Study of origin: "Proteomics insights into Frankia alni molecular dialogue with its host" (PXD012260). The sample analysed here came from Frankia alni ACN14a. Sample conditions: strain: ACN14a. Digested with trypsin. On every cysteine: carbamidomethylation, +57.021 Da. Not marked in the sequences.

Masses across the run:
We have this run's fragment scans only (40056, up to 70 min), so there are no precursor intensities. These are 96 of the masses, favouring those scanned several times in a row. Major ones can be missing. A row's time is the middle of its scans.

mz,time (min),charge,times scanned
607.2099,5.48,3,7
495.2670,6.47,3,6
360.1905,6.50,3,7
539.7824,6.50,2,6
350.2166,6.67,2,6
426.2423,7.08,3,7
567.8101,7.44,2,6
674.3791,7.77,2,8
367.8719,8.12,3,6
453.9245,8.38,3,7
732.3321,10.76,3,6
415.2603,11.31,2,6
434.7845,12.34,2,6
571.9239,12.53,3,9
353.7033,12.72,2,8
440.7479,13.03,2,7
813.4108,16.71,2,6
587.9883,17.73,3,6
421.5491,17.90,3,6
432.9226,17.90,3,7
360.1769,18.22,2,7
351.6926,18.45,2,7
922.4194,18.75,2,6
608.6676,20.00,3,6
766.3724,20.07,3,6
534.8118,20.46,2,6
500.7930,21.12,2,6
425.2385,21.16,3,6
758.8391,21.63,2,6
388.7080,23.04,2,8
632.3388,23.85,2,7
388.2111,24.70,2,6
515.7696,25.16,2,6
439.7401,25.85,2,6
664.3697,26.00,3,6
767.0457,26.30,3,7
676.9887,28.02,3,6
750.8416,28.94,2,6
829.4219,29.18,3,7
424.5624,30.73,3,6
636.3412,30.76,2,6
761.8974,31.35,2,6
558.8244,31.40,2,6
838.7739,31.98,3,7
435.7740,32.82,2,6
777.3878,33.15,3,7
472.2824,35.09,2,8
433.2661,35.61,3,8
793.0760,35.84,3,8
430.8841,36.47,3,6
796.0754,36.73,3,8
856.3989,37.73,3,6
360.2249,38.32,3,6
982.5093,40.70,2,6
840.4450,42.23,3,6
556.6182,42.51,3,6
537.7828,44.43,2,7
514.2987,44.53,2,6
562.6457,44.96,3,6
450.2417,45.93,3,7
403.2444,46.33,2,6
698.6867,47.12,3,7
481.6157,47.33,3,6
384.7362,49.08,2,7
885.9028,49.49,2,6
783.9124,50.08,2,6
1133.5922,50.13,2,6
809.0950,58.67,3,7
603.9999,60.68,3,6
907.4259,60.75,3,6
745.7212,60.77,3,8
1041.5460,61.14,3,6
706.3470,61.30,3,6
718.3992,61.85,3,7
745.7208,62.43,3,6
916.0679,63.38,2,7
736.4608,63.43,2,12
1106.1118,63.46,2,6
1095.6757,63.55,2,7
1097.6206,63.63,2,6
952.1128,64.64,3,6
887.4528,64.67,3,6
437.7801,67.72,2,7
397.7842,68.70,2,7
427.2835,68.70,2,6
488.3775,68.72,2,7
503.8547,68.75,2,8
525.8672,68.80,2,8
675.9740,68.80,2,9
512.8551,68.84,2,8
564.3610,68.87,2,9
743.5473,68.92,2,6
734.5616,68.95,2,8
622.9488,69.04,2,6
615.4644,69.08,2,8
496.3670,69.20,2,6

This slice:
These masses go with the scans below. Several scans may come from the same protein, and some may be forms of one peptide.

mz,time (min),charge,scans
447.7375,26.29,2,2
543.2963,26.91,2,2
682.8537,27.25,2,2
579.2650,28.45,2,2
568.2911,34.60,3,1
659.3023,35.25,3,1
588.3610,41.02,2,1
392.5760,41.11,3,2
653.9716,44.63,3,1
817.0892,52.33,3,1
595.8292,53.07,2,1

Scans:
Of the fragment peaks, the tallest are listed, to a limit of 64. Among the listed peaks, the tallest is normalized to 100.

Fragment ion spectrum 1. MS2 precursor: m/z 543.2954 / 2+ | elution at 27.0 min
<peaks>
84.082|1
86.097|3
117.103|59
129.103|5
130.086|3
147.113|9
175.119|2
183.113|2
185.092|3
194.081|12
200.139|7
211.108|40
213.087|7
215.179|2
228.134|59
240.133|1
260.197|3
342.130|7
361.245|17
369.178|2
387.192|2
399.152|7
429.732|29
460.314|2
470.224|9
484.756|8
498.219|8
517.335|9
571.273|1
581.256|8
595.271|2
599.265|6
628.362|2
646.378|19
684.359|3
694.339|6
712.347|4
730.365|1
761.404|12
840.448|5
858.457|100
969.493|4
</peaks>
Best candidate: VQPDEGVTLK [0.99]
Explained peaks:
<peaks>
84.082|1 (imm. K-NH3)
86.097|3 (imm. L/I)
117.103|59 (unknown)
129.103|5 (y1-H2O)
130.086|3 (y1-NH3)
147.113|9 (y1)
175.119|2 (unknown)
183.113|2 (unknown)
185.092|3 (internal PD-CO)
194.081|12 (unknown)
200.139|7 (a2)
211.108|40 (b2-NH3)
213.087|7 (internal PD)
215.179|2 (unknown)
228.134|59 (b2)
240.133|1 (unknown)
260.197|3 (y2)
342.130|7 (internal PDE)
361.245|17 (y3)
369.178|2 (unknown)
387.192|2 (unknown)
399.152|7 (internal PDEG)
429.732|29 (y8++)
460.314|2 (y4)
470.224|9 (unknown)
484.756|8 (y9-H2O++)
498.219|8 (internal PDEGV)
517.335|9 (y5)
571.273|1 (unknown)
581.256|8 (unknown)
595.271|2 (unknown)
599.265|6 (internal PDEGVT)
628.362|2 (y6-H2O)
646.378|19 (y6)
684.359|3 (unknown)
694.339|6 (unknown)
712.347|4 (unknown)
730.365|1 (unknown)
761.404|12 (y7)
840.448|5 (y8-H2O)
858.457|100 (y8)
969.493|4 (y9-NH3)
</peaks>

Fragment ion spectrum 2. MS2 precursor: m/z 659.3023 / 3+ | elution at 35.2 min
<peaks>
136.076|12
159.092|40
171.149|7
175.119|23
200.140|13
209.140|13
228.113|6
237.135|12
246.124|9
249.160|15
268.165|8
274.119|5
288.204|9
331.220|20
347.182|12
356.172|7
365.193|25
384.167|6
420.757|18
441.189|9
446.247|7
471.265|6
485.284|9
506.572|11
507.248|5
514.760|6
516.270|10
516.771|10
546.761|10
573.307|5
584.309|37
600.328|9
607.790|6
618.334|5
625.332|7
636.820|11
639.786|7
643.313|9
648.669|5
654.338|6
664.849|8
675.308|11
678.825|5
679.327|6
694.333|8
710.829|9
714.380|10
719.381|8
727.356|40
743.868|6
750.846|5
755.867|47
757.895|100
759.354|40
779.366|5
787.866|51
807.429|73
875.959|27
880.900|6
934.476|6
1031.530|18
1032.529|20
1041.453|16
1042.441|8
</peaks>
Best candidate: AGSWGPAAADEM[+15.9949]LAADDRR [0.99]
Explained peaks:
<peaks>
136.076|12 (unknown)
159.092|40 (imm. W)
171.149|7 (unknown)
175.119|23 (y1)
200.140|13 (unknown)
209.140|13 (unknown)
228.113|6 (unknown)
237.135|12 (unknown)
246.124|9 (unknown)
249.160|15 (unknown)
268.165|8 (unknown)
274.119|5 (unknown)
288.204|9 (unknown)
331.220|20 (y2)
347.182|12 (unknown)
356.172|7 (unknown)
365.193|25 (unknown)
384.167|6 (b4-H2O)
420.757|18 (unknown)
441.189|9 (b5-H2O)
446.247|7 (y3)
471.265|6 (unknown)
485.284|9 (unknown)
506.572|11 (unknown)
507.248|5 (unknown)
514.760|6 (y9-CH4SO++)
516.270|10 (unknown)
516.771|10 (unknown)
546.761|10 (y9++)
573.307|5 (unknown)
584.309|37 (unknown)
600.328|9 (unknown)
607.790|6 (y11-CH4SO++)
618.334|5 (unknown)
625.332|7 (unknown)
636.820|11 (unknown)
639.786|7 (y11++)
643.313|9 (y12-CH4SO++)
648.669|5 (unknown)
654.338|6 (unknown)
664.849|8 (unknown)
675.308|11 (y12++)
678.825|5 (y13-CH4SO++)
679.327|6 (y13-CH4SO++ 13C)
694.333|8 (unknown)
710.829|9 (y13++)
714.380|10 (unknown)
719.381|8 (unknown)
727.356|40 (y14-CH4SO++)
743.868|6 (unknown)
750.846|5 (y14-NH3++)
755.867|47 (y15-CH4SO++)
757.895|100 (unknown)
759.354|40 (y14++)
779.366|5 (unknown)
787.866|51 (y15++)
807.429|73 (unknown)
875.959|27 (unknown)
880.900|6 (y16++)
934.476|6 (unknown)
1031.530|18 (unknown)
1032.529|20 (unknown)
1041.453|16 (unknown)
1042.441|8 (unknown)
</peaks>

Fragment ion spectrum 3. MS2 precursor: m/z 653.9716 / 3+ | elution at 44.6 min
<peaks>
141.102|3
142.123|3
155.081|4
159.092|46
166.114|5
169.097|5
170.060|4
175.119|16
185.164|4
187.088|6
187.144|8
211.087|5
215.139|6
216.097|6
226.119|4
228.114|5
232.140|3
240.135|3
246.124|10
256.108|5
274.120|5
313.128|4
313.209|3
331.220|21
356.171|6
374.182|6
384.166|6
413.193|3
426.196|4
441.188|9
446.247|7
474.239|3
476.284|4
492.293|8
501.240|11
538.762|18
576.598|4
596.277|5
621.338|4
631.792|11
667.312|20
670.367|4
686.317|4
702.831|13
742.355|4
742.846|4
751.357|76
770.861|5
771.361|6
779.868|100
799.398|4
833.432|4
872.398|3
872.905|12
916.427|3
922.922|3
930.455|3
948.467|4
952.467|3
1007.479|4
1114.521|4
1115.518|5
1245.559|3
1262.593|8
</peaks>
Relative to scan 2, this peptide measures about 15.99 Da lighter. Recurring here: scan 2's y1, y2 and y3. Shifted by that mass, divided by the ion's charge: that scan's y9++ to 538.762, y11++ to 631.792, y12++ to 667.312, y13++ to 702.831, y14++ to 751.357.
Best candidate: AGSWGPAAADEMLAADDRR [0.99]
Explained peaks:
<peaks>
141.102|3 (internal PA-CO)
142.123|3 (unknown)
155.081|4 (internal GP)
159.092|46 (imm. W)
166.114|5 (y2++)
169.097|5 (internal PA)
170.060|4 (unknown)
175.119|16 (y1)
185.164|4 (unknown)
187.088|6 (unknown)
187.144|8 (unknown)
211.087|5 (unknown)
215.139|6 (unknown)
216.097|6 (b3)
226.119|4 (internal GPA)
228.114|5 (unknown)
232.140|3 (unknown)
240.135|3 (internal PAA)
246.124|10 (internal SW-CO)
256.108|5 (internal SW-H2O)
274.120|5 (internal SW)
313.128|4 (unknown)
313.209|3 (y2-H2O)
331.220|21 (y2)
356.171|6 (unknown)
374.182|6 (unknown)
384.166|6 (b4-H2O)
413.193|3 (unknown)
426.196|4 (internal PAAAD)
441.188|9 (b5-H2O)
446.247|7 (y3)
474.239|3 (y8++)
476.284|4 (unknown)
492.293|8 (unknown)
501.240|11 (unknown)
538.762|18 (y9++)
576.598|4 (unknown)
596.277|5 (y10++)
621.338|4 (unknown)
631.792|11 (y11++)
667.312|20 (y12++)
670.367|4 (unknown)
686.317|4 (y6-NH3)
702.831|13 (y13++)
742.355|4 (y14-H2O++)
742.846|4 (y14-NH3++)
751.357|76 (y14++)
770.861|5 (y15-H2O++)
771.361|6 (y15-NH3++)
779.868|100 (y15++)
799.398|4 (unknown)
833.432|4 (unknown)
872.398|3 (unknown)
872.905|12 (y16++)
916.427|3 (y17++)
922.922|3 (unknown)
930.455|3 (y8-NH3)
948.467|4 (unknown)
952.467|3 (unknown)
1007.479|4 (unknown)
1114.521|4 (unknown)
1115.518|5 (unknown)
1245.559|3 (y11-NH3)
1262.593|8 (unknown)
</peaks>

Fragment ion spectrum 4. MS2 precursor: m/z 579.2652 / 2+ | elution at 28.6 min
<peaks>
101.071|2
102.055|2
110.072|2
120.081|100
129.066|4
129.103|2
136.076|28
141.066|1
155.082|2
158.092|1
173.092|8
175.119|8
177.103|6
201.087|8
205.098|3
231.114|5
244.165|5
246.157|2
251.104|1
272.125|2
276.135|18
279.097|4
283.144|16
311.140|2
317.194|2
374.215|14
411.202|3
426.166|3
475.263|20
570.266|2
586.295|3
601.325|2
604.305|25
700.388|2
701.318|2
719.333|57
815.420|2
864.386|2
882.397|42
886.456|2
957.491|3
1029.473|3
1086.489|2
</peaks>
Best candidate: AGFYDETGAAR [0.99]
Explained peaks:
<peaks>
101.071|2 (a2)
102.055|2 (imm. E)
110.072|2 (unknown)
120.081|100 (imm. F)
129.066|4 (b2)
129.103|2 (unknown)
136.076|28 (imm. Y)
141.066|1 (unknown)
155.082|2 (unknown)
158.092|1 (y1-NH3)
173.092|8 (unknown)
175.119|8 (y1)
177.103|6 (internal GF-CO)
201.087|8 (unknown)
205.098|3 (internal GF)
231.114|5 (unknown)
244.165|5 (unknown)
246.157|2 (y2)
251.104|1 (internal YD-CO)
272.125|2 (unknown)
276.135|18 (b3)
279.097|4 (internal YD)
283.144|16 (internal FY-CO)
311.140|2 (internal FY)
317.194|2 (y3)
374.215|14 (y4)
411.202|3 (unknown)
426.166|3 (internal FYD)
475.263|20 (y5)
570.266|2 (p-H2O++)
586.295|3 (y6-H2O)
601.325|2 (unknown)
604.305|25 (y6)
700.388|2 (unknown)
701.318|2 (y7-H2O)
719.333|57 (y7)
815.420|2 (unknown)
864.386|2 (y8-H2O)
882.397|42 (y8)
886.456|2 (unknown)
957.491|3 (unknown)
1029.473|3 (y9)
1086.489|2 (y10)
</peaks>

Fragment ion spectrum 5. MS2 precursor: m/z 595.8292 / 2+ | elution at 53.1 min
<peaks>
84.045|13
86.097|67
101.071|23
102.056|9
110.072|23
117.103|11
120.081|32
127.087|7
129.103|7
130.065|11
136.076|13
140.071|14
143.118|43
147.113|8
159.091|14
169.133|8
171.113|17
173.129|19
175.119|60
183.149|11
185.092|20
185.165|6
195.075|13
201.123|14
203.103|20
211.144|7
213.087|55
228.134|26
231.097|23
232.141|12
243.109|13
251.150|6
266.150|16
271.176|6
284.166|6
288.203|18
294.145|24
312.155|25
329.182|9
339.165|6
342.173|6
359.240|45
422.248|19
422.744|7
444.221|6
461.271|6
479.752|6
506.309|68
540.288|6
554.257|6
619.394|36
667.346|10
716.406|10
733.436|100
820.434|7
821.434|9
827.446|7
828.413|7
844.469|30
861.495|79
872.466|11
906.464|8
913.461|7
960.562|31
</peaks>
Best candidate: ETVQNLFALR [0.99]
Explained peaks:
<peaks>
84.045|13 (imm. E-H2O)
86.097|67 (imm. L/I)
101.071|23 (imm. Q)
102.056|9 (a1)
110.072|23 (unknown)
117.103|11 (unknown)
120.081|32 (imm. F)
127.087|7 (unknown)
129.103|7 (unknown)
130.065|11 (unknown)
136.076|13 (unknown)
140.071|14 (unknown)
143.118|43 (unknown)
147.113|8 (unknown)
159.091|14 (unknown)
169.133|8 (unknown)
171.113|17 (unknown)
173.129|19 (internal TV-CO)
175.119|60 (y1)
183.149|11 (unknown)
185.092|20 (unknown)
185.165|6 (unknown)
195.075|13 (unknown)
201.123|14 (internal TV)
203.103|20 (a2)
211.144|7 (unknown)
213.087|55 (b2-H2O)
228.134|26 (internal VQ)
231.097|23 (b2)
232.141|12 (unknown)
243.109|13 (internal QN)
251.150|6 (unknown)
266.150|16 (unknown)
271.176|6 (y2-NH3)
284.166|6 (unknown)
288.203|18 (y2)
294.145|24 (unknown)
312.155|25 (b3-H2O)
329.182|9 (internal TVQ)
339.165|6 (unknown)
342.173|6 (unknown)
359.240|45 (y3)
422.248|19 (unknown)
422.744|7 (unknown)
444.221|6 (unknown)
461.271|6 (unknown)
479.752|6 (unknown)
506.309|68 (y4)
540.288|6 (unknown)
554.257|6 (b5-H2O)
619.394|36 (y5)
667.346|10 (b6-H2O)
716.406|10 (y6-NH3)
733.436|100 (y6)
820.434|7 (unknown)
821.434|9 (unknown)
827.446|7 (unknown)
828.413|7 (unknown)
844.469|30 (y7-NH3)
861.495|79 (y7)
872.466|11 (unknown)
906.464|8 (unknown)
913.461|7 (unknown)
960.562|31 (y8)
</peaks>

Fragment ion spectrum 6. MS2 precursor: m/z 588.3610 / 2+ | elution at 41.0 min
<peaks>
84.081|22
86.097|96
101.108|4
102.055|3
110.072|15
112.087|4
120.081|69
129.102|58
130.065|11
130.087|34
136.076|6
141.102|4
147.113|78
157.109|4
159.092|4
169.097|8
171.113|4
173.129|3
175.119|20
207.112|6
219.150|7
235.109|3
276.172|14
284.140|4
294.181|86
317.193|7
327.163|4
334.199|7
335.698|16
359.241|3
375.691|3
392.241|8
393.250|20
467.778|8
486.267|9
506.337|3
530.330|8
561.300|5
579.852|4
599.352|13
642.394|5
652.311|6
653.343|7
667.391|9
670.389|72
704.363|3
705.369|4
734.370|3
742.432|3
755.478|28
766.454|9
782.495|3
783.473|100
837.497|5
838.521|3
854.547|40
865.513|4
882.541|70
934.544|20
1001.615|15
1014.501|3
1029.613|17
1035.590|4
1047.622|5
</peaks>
Best candidate: RVTEIAIVFK [0.99]
Explained peaks:
<peaks>
84.081|22 (imm. K-NH3)
86.097|96 (imm. L/I)
101.108|4 (imm. K)
102.055|3 (imm. E)
110.072|15 (unknown)
112.087|4 (imm. R-NH3)
120.081|69 (imm. F)
129.102|58 (y1-H2O)
130.065|11 (unknown)
130.087|34 (y1-NH3)
136.076|6 (unknown)
141.102|4 (unknown)
147.113|78 (y1)
157.109|4 (unknown)
159.092|4 (unknown)
169.097|8 (unknown)
171.113|4 (unknown)
173.129|3 (unknown)
175.119|20 (unknown)
207.112|6 (unknown)
219.150|7 (unknown)
235.109|3 (unknown)
276.172|14 (y2-H2O)
284.140|4 (unknown)
294.181|86 (y2)
317.193|7 (unknown)
327.163|4 (unknown)
334.199|7 (unknown)
335.698|16 (b6++)
359.241|3 (unknown)
375.691|3 (unknown)
392.241|8 (b7++)
393.250|20 (y3)
467.778|8 (unknown)
486.267|9 (b4)
506.337|3 (y4)
530.330|8 (unknown)
561.300|5 (unknown)
579.852|4 (p-NH3++)
599.352|13 (b5)
642.394|5 (a6)
652.311|6 (unknown)
653.343|7 (unknown)
667.391|9 (unknown)
670.389|72 (b6)
704.363|3 (unknown)
705.369|4 (unknown)
734.370|3 (unknown)
742.432|3 (unknown)
755.478|28 (a7)
766.454|9 (unknown)
782.495|3 (unknown)
783.473|100 (b7)
837.497|5 (unknown)
838.521|3 (unknown)
854.547|40 (a8)
865.513|4 (b8-NH3)
882.541|70 (b8)
934.544|20 (unknown)
1001.615|15 (a9)
1014.501|3 (unknown)
1029.613|17 (b9)
1035.590|4 (unknown)
1047.622|5 (unknown)
</peaks>

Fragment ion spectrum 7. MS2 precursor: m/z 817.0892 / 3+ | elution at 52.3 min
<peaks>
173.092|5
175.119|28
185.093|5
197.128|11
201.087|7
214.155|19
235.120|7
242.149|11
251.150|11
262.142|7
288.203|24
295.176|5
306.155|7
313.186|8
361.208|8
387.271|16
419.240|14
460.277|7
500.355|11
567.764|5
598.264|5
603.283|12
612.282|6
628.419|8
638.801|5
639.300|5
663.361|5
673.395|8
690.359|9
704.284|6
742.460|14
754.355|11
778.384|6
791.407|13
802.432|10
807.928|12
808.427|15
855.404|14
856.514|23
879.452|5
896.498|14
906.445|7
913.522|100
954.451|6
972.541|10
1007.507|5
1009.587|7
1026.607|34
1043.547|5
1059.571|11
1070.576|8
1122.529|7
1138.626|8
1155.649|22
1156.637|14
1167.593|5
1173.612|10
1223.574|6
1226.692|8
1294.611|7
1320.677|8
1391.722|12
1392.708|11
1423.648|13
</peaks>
Best candidate: APHLPFDQTDTAELGNNQLVIR [0.99]
Explained peaks:
<peaks>
173.092|5 (internal TA)
175.119|28 (y1)
185.093|5 (unknown)
197.128|11 (unknown)
201.087|7 (internal AE)
214.155|19 (internal QL-CO)
235.120|7 (internal PH)
242.149|11 (internal QL)
251.150|11 (internal HL)
262.142|7 (unknown)
288.203|24 (y2)
295.176|5 (unknown)
306.155|7 (b3)
313.186|8 (unknown)
361.208|8 (unknown)
387.271|16 (y3)
419.240|14 (b4)
460.277|7 (unknown)
500.355|11 (y4)
567.764|5 (unknown)
598.264|5 (unknown)
603.283|12 (b11-H2O++)
612.282|6 (b11++)
628.419|8 (y5)
638.801|5 (b12-H2O++)
639.300|5 (b12-NH3++)
663.361|5 (b6)
673.395|8 (unknown)
690.359|9 (unknown)
704.284|6 (unknown)
742.460|14 (y6)
754.355|11 (unknown)
778.384|6 (b7)
791.407|13 (unknown)
802.432|10 (unknown)
807.928|12 (unknown)
808.427|15 (unknown)
855.404|14 (unknown)
856.514|23 (y7)
879.452|5 (unknown)
896.498|14 (y8-NH3)
906.445|7 (b8)
913.522|100 (y8)
954.451|6 (unknown)
972.541|10 (unknown)
1007.507|5 (b9)
1009.587|7 (y9-NH3)
1026.607|34 (y9)
1043.547|5 (unknown)
1059.571|11 (unknown)
1070.576|8 (unknown)
1122.529|7 (b10)
1138.626|8 (y10-NH3)
1155.649|22 (y10)
1156.637|14 (unknown)
1167.593|5 (unknown)
1173.612|10 (unknown)
1223.574|6 (b11)
1226.692|8 (y11)
1294.611|7 (b12)
1320.677|8 (unknown)
1391.722|12 (unknown)
1392.708|11 (unknown)
1423.648|13 (b13)
</peaks>

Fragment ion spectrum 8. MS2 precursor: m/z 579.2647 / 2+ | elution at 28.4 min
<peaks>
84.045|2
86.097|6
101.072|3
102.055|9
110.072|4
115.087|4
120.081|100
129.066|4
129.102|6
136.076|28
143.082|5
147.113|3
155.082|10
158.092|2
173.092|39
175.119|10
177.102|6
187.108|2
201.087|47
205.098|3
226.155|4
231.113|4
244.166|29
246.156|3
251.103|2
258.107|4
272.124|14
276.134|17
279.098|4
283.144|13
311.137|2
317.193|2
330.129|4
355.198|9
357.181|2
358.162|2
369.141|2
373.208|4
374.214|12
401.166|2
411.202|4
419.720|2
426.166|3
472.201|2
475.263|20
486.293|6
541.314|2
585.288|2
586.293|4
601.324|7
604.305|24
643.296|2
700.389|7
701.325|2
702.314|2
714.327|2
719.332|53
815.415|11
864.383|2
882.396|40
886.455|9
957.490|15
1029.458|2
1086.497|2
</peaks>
The same precursor as scan 4 and at about the same time. Shared peaks include that scan's y2, y3, y4, y5, y6, y7, y8 and y9.
Best candidate: AGFYDETGAAR [0.99]
Explained peaks:
<peaks>
84.045|2 (imm. E-H2O)
86.097|6 (unknown)
101.072|3 (a2)
102.055|9 (imm. E)
110.072|4 (unknown)
115.087|4 (internal AA-CO)
120.081|100 (imm. F)
129.066|4 (b2)
129.102|6 (unknown)
136.076|28 (imm. Y)
143.082|5 (internal AA)
147.113|3 (unknown)
155.082|10 (unknown)
158.092|2 (y1-NH3)
173.092|39 (unknown)
175.119|10 (y1)
177.102|6 (internal GF-CO)
187.108|2 (unknown)
201.087|47 (unknown)
205.098|3 (internal GF)
226.155|4 (unknown)
231.113|4 (unknown)
244.166|29 (unknown)
246.156|3 (y2)
251.103|2 (internal YD-CO)
258.107|4 (unknown)
272.124|14 (unknown)
276.134|17 (b3)
279.098|4 (internal YD)
283.144|13 (internal FY-CO)
311.137|2 (internal FY)
317.193|2 (y3)
330.129|4 (unknown)
355.198|9 (unknown)
357.181|2 (unknown)
358.162|2 (unknown)
369.141|2 (unknown)
373.208|4 (unknown)
374.214|12 (y4)
401.166|2 (unknown)
411.202|4 (unknown)
419.720|2 (unknown)
426.166|3 (internal FYD)
472.201|2 (unknown)
475.263|20 (y5)
486.293|6 (unknown)
541.314|2 (unknown)
585.288|2 (unknown)
586.293|4 (y6-H2O)
601.324|7 (unknown)
604.305|24 (y6)
643.296|2 (unknown)
700.389|7 (unknown)
701.325|2 (y7-H2O)
702.314|2 (unknown)
714.327|2 (unknown)
719.332|53 (y7)
815.415|11 (unknown)
864.383|2 (y8-H2O)
882.396|40 (y8)
886.455|9 (unknown)
957.490|15 (unknown)
1029.458|2 (y9)
1086.497|2 (unknown)
</peaks>

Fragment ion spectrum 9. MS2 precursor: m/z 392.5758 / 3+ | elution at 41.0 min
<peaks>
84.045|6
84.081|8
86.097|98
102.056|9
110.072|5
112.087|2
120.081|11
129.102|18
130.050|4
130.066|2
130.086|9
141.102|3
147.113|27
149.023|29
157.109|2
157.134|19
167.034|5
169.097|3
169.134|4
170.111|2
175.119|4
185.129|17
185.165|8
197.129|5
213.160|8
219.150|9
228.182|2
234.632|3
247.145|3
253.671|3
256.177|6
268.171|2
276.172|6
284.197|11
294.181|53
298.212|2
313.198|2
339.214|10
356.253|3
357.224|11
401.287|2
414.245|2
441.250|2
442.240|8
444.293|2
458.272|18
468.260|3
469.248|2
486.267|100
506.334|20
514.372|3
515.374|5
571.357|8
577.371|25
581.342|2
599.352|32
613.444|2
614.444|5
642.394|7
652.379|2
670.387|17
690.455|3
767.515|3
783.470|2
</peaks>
Same neutral mass as scan 6, in a different charge state and at about the same time. Shared peaks include scan 6's b4, b5, b6, b7, y1, y2 and y4.
Best candidate: RVTEIAIVFK [0.99]
Explained peaks:
<peaks>
84.045|6 (imm. E-H2O)
84.081|8 (imm. K-NH3)
86.097|98 (imm. L/I)
102.056|9 (imm. E)
110.072|5 (unknown)
112.087|2 (imm. R-NH3)
120.081|11 (b2-NH3++)
129.102|18 (y1-H2O)
130.050|4 (unknown)
130.066|2 (unknown)
130.086|9 (y1-NH3)
141.102|3 (unknown)
147.113|27 (y1)
149.023|29 (unknown)
157.109|2 (unknown)
157.134|19 (internal IA-CO)
167.034|5 (unknown)
169.097|3 (unknown)
169.134|4 (unknown)
170.111|2 (b3-H2O++)
175.119|4 (unknown)
185.129|17 (internal IA)
185.165|8 (internal IV-CO)
197.129|5 (y3++)
213.160|8 (internal IV)
219.150|9 (internal VF-CO)
228.182|2 (a2)
234.632|3 (b4-H2O++)
247.145|3 (internal VF)
253.671|3 (y4++)
256.177|6 (b2)
268.171|2 (unknown)
276.172|6 (y2-H2O)
284.197|11 (internal AIV)
294.181|53 (y2)
298.212|2 (internal IAI)
313.198|2 (unknown)
339.214|10 (b3-H2O)
356.253|3 (unknown)
357.224|11 (b3)
401.287|2 (unknown)
414.245|2 (unknown)
441.250|2 (unknown)
442.240|8 (unknown)
444.293|2 (unknown)
458.272|18 (a4)
468.260|3 (b4-H2O)
469.248|2 (unknown)
486.267|100 (b4)
506.334|20 (y4)
514.372|3 (unknown)
515.374|5 (unknown)
571.357|8 (a5)
577.371|25 (y5)
581.342|2 (b5-H2O)
599.352|32 (b5)
613.444|2 (unknown)
614.444|5 (unknown)
642.394|7 (a6)
652.379|2 (b6-H2O)
670.387|17 (b6)
690.455|3 (y6)
767.515|3 (unknown)
783.470|2 (b7)
</peaks>

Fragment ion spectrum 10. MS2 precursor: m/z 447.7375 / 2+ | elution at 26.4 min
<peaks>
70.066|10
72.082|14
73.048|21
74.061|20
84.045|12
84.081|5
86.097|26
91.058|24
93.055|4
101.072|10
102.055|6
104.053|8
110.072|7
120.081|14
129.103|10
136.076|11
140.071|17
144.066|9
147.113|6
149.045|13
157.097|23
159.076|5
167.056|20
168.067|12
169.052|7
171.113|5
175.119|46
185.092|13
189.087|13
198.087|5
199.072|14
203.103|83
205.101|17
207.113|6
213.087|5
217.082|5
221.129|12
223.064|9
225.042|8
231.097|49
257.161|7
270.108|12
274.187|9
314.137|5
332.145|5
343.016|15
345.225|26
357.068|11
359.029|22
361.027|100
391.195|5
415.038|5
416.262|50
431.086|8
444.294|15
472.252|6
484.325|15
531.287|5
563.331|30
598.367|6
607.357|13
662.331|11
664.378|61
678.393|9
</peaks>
Best candidate: TETFAAVR [0.99]
Explained peaks:
<peaks>
70.066|10 (unknown)
72.082|14 (imm. V)
73.048|21 (unknown)
74.061|20 (a1)
84.045|12 (imm. E-H2O)
84.081|5 (unknown)
86.097|26 (unknown)
91.058|24 (unknown)
93.055|4 (unknown)
101.072|10 (unknown)
102.055|6 (imm. E)
104.053|8 (unknown)
110.072|7 (unknown)
120.081|14 (imm. F)
129.103|10 (unknown)
136.076|11 (unknown)
140.071|17 (unknown)
144.066|9 (unknown)
147.113|6 (unknown)
149.045|13 (unknown)
157.097|23 (unknown)
159.076|5 (unknown)
167.056|20 (unknown)
168.067|12 (unknown)
169.052|7 (unknown)
171.113|5 (internal AV)
175.119|46 (y1)
185.092|13 (unknown)
189.087|13 (unknown)
198.087|5 (unknown)
199.072|14 (unknown)
203.103|83 (a2)
205.101|17 (unknown)
207.113|6 (unknown)
213.087|5 (b2-H2O)
217.082|5 (unknown)
221.129|12 (unknown)
223.064|9 (unknown)
225.042|8 (unknown)
231.097|49 (b2)
257.161|7 (y2-NH3)
270.108|12 (unknown)
274.187|9 (y2)
314.137|5 (b3-H2O)
332.145|5 (b3)
343.016|15 (unknown)
345.225|26 (y3)
357.068|11 (unknown)
359.029|22 (unknown)
361.027|100 (unknown)
391.195|5 (internal TFAA)
415.038|5 (unknown)
416.262|50 (y4)
431.086|8 (unknown)
444.294|15 (unknown)
472.252|6 (unknown)
484.325|15 (unknown)
531.287|5 (unknown)
563.331|30 (y5)
598.367|6 (unknown)
607.357|13 (unknown)
662.331|11 (unknown)
664.378|61 (y6)
678.393|9 (unknown)
</peaks>

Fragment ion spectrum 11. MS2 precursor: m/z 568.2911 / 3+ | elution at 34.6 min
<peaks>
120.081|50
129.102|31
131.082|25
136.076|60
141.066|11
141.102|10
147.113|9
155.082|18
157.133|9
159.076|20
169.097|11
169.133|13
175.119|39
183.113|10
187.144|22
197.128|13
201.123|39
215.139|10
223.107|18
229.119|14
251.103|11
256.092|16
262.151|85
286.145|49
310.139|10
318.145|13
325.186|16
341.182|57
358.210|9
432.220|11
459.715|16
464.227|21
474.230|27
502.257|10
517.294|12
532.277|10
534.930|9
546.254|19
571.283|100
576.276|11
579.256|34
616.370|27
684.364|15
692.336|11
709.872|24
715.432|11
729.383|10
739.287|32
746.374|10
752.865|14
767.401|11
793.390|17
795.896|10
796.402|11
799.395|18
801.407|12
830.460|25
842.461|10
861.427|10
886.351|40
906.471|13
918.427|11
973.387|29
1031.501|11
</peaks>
Best candidate: VPGYLDEKDIPPDSR at M+2 [0.99]
Explained peaks:
<peaks>
120.081|50 (unknown)
129.102|31 (unknown)
131.082|25 (unknown)
136.076|60 (imm. Y)
141.066|11 (unknown)
141.102|10 (unknown)
147.113|9 (unknown)
155.082|18 (unknown)
157.133|9 (unknown)
159.076|20 (unknown)
169.097|11 (unknown)
169.133|13 (a2)
175.119|39 (y1)
183.113|10 (unknown)
187.144|22 (unknown)
197.128|13 (b2)
201.123|39 (unknown)
215.139|10 (unknown)
223.107|18 (unknown)
229.119|14 (unknown)
251.103|11 (unknown)
256.092|16 (unknown)
262.151|85 (y2)
286.145|49 (y5++)
310.139|10 (internal PPD)
318.145|13 (internal PGY)
325.186|16 (unknown)
341.182|57 (unknown)
358.210|9 (unknown)
432.220|11 (unknown)
459.715|16 (unknown)
464.227|21 (unknown)
474.230|27 (y4)
502.257|10 (unknown)
517.294|12 (unknown)
532.277|10 (unknown)
534.930|9 (unknown)
546.254|19 (internal PGYLD)
571.283|100 (y5)
576.276|11 (unknown)
579.256|34 (unknown)
616.370|27 (unknown)
684.364|15 (y6)
692.336|11 (unknown)
709.872|24 (unknown)
715.432|11 (unknown)
729.383|10 (unknown)
739.287|32 (unknown)
746.374|10 (unknown)
752.865|14 (y13++)
767.401|11 (unknown)
793.390|17 (unknown)
795.896|10 (unknown)
796.402|11 (unknown)
799.395|18 (y7)
801.407|12 (unknown)
830.460|25 (unknown)
842.461|10 (unknown)
861.427|10 (unknown)
886.351|40 (unknown)
906.471|13 (unknown)
918.427|11 (unknown)
973.387|29 (unknown)
1031.501|11 (unknown)
</peaks>

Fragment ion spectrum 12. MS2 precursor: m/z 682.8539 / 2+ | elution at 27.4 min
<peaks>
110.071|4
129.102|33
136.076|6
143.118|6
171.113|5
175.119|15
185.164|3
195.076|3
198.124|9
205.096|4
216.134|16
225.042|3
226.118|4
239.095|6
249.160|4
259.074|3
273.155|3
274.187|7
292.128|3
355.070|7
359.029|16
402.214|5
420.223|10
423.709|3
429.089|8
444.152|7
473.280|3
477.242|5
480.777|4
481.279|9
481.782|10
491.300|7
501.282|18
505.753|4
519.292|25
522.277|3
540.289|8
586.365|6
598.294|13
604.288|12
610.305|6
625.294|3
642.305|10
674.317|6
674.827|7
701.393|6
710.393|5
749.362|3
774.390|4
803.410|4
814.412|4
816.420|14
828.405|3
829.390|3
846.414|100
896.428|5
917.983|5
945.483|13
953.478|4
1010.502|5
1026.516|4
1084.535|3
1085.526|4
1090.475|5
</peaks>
Best candidate: FGSKVPGSAMEVR [0.99]
Explained peaks:
<peaks>
110.071|4 (unknown)
129.102|33 (unknown)
136.076|6 (unknown)
143.118|6 (unknown)
171.113|5 (unknown)
175.119|15 (y1)
185.164|3 (unknown)
195.076|3 (unknown)
198.124|9 (internal SK-H2O)
205.096|4 (b2)
216.134|16 (internal SK)
225.042|3 (unknown)
226.118|4 (unknown)
239.095|6 (unknown)
249.160|4 (unknown)
259.074|3 (unknown)
273.155|3 (internal GSK)
274.187|7 (y2)
292.128|3 (b3)
355.070|7 (unknown)
359.029|16 (unknown)
402.214|5 (b4-H2O)
420.223|10 (b4)
423.709|3 (y8++)
429.089|8 (unknown)
444.152|7 (unknown)
473.280|3 (unknown)
477.242|5 (unknown)
480.777|4 (unknown)
481.279|9 (unknown)
481.782|10 (unknown)
491.300|7 (a5)
501.282|18 (b5-H2O)
505.753|4 (unknown)
519.292|25 (b5)
522.277|3 (unknown)
540.289|8 (unknown)
586.365|6 (unknown)
598.294|13 (unknown)
604.288|12 (unknown)
610.305|6 (unknown)
625.294|3 (unknown)
642.305|10 (unknown)
674.317|6 (unknown)
674.827|7 (unknown)
701.393|6 (unknown)
710.393|5 (unknown)
749.362|3 (y7)
774.390|4 (unknown)
803.410|4 (unknown)
814.412|4 (b9-NH3)
816.420|14 (unknown)
828.405|3 (y8-H2O)
829.390|3 (y8-NH3)
846.414|100 (y8)
896.428|5 (unknown)
917.983|5 (unknown)
945.483|13 (y9)
953.478|4 (unknown)
1010.502|5 (unknown)
1026.516|4 (unknown)
1084.535|3 (unknown)
1085.526|4 (unknown)
1090.475|5 (unknown)
</peaks>

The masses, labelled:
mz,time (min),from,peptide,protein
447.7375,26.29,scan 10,TETFAAVR,zwf
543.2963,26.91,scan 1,VQPDEGVTLK,zwf
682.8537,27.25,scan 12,FGSKVPGSAMEVR,zwf
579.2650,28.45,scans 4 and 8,AGFYDETGAAR,zwf
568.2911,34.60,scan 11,VPGYLDEKDIPPDSR at M+2,zwf
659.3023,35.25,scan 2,AGSWGPAAADEM[+15.9949]LAADDRR,zwf
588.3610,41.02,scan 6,RVTEIAIVFK,zwf
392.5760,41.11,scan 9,RVTEIAIVFK,zwf
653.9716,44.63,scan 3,AGSWGPAAADEMLAADDRR,zwf
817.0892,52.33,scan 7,APHLPFDQTDTAELGNNQLVIR,zwf
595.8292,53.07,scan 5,ETVQNLFALR,zwf

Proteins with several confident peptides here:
- Scans 1, 2, 3, 4, 5, 6, 7, 8, 9, 10, 11 and 12: 9 peptides of Glucose-6-phosphate 1-dehydrogenase (zwf, Q0RH17). These scans cover residues 208-217, 249-259, 322-344, 368-377, 379-423 and 488-506 of its 510 residues.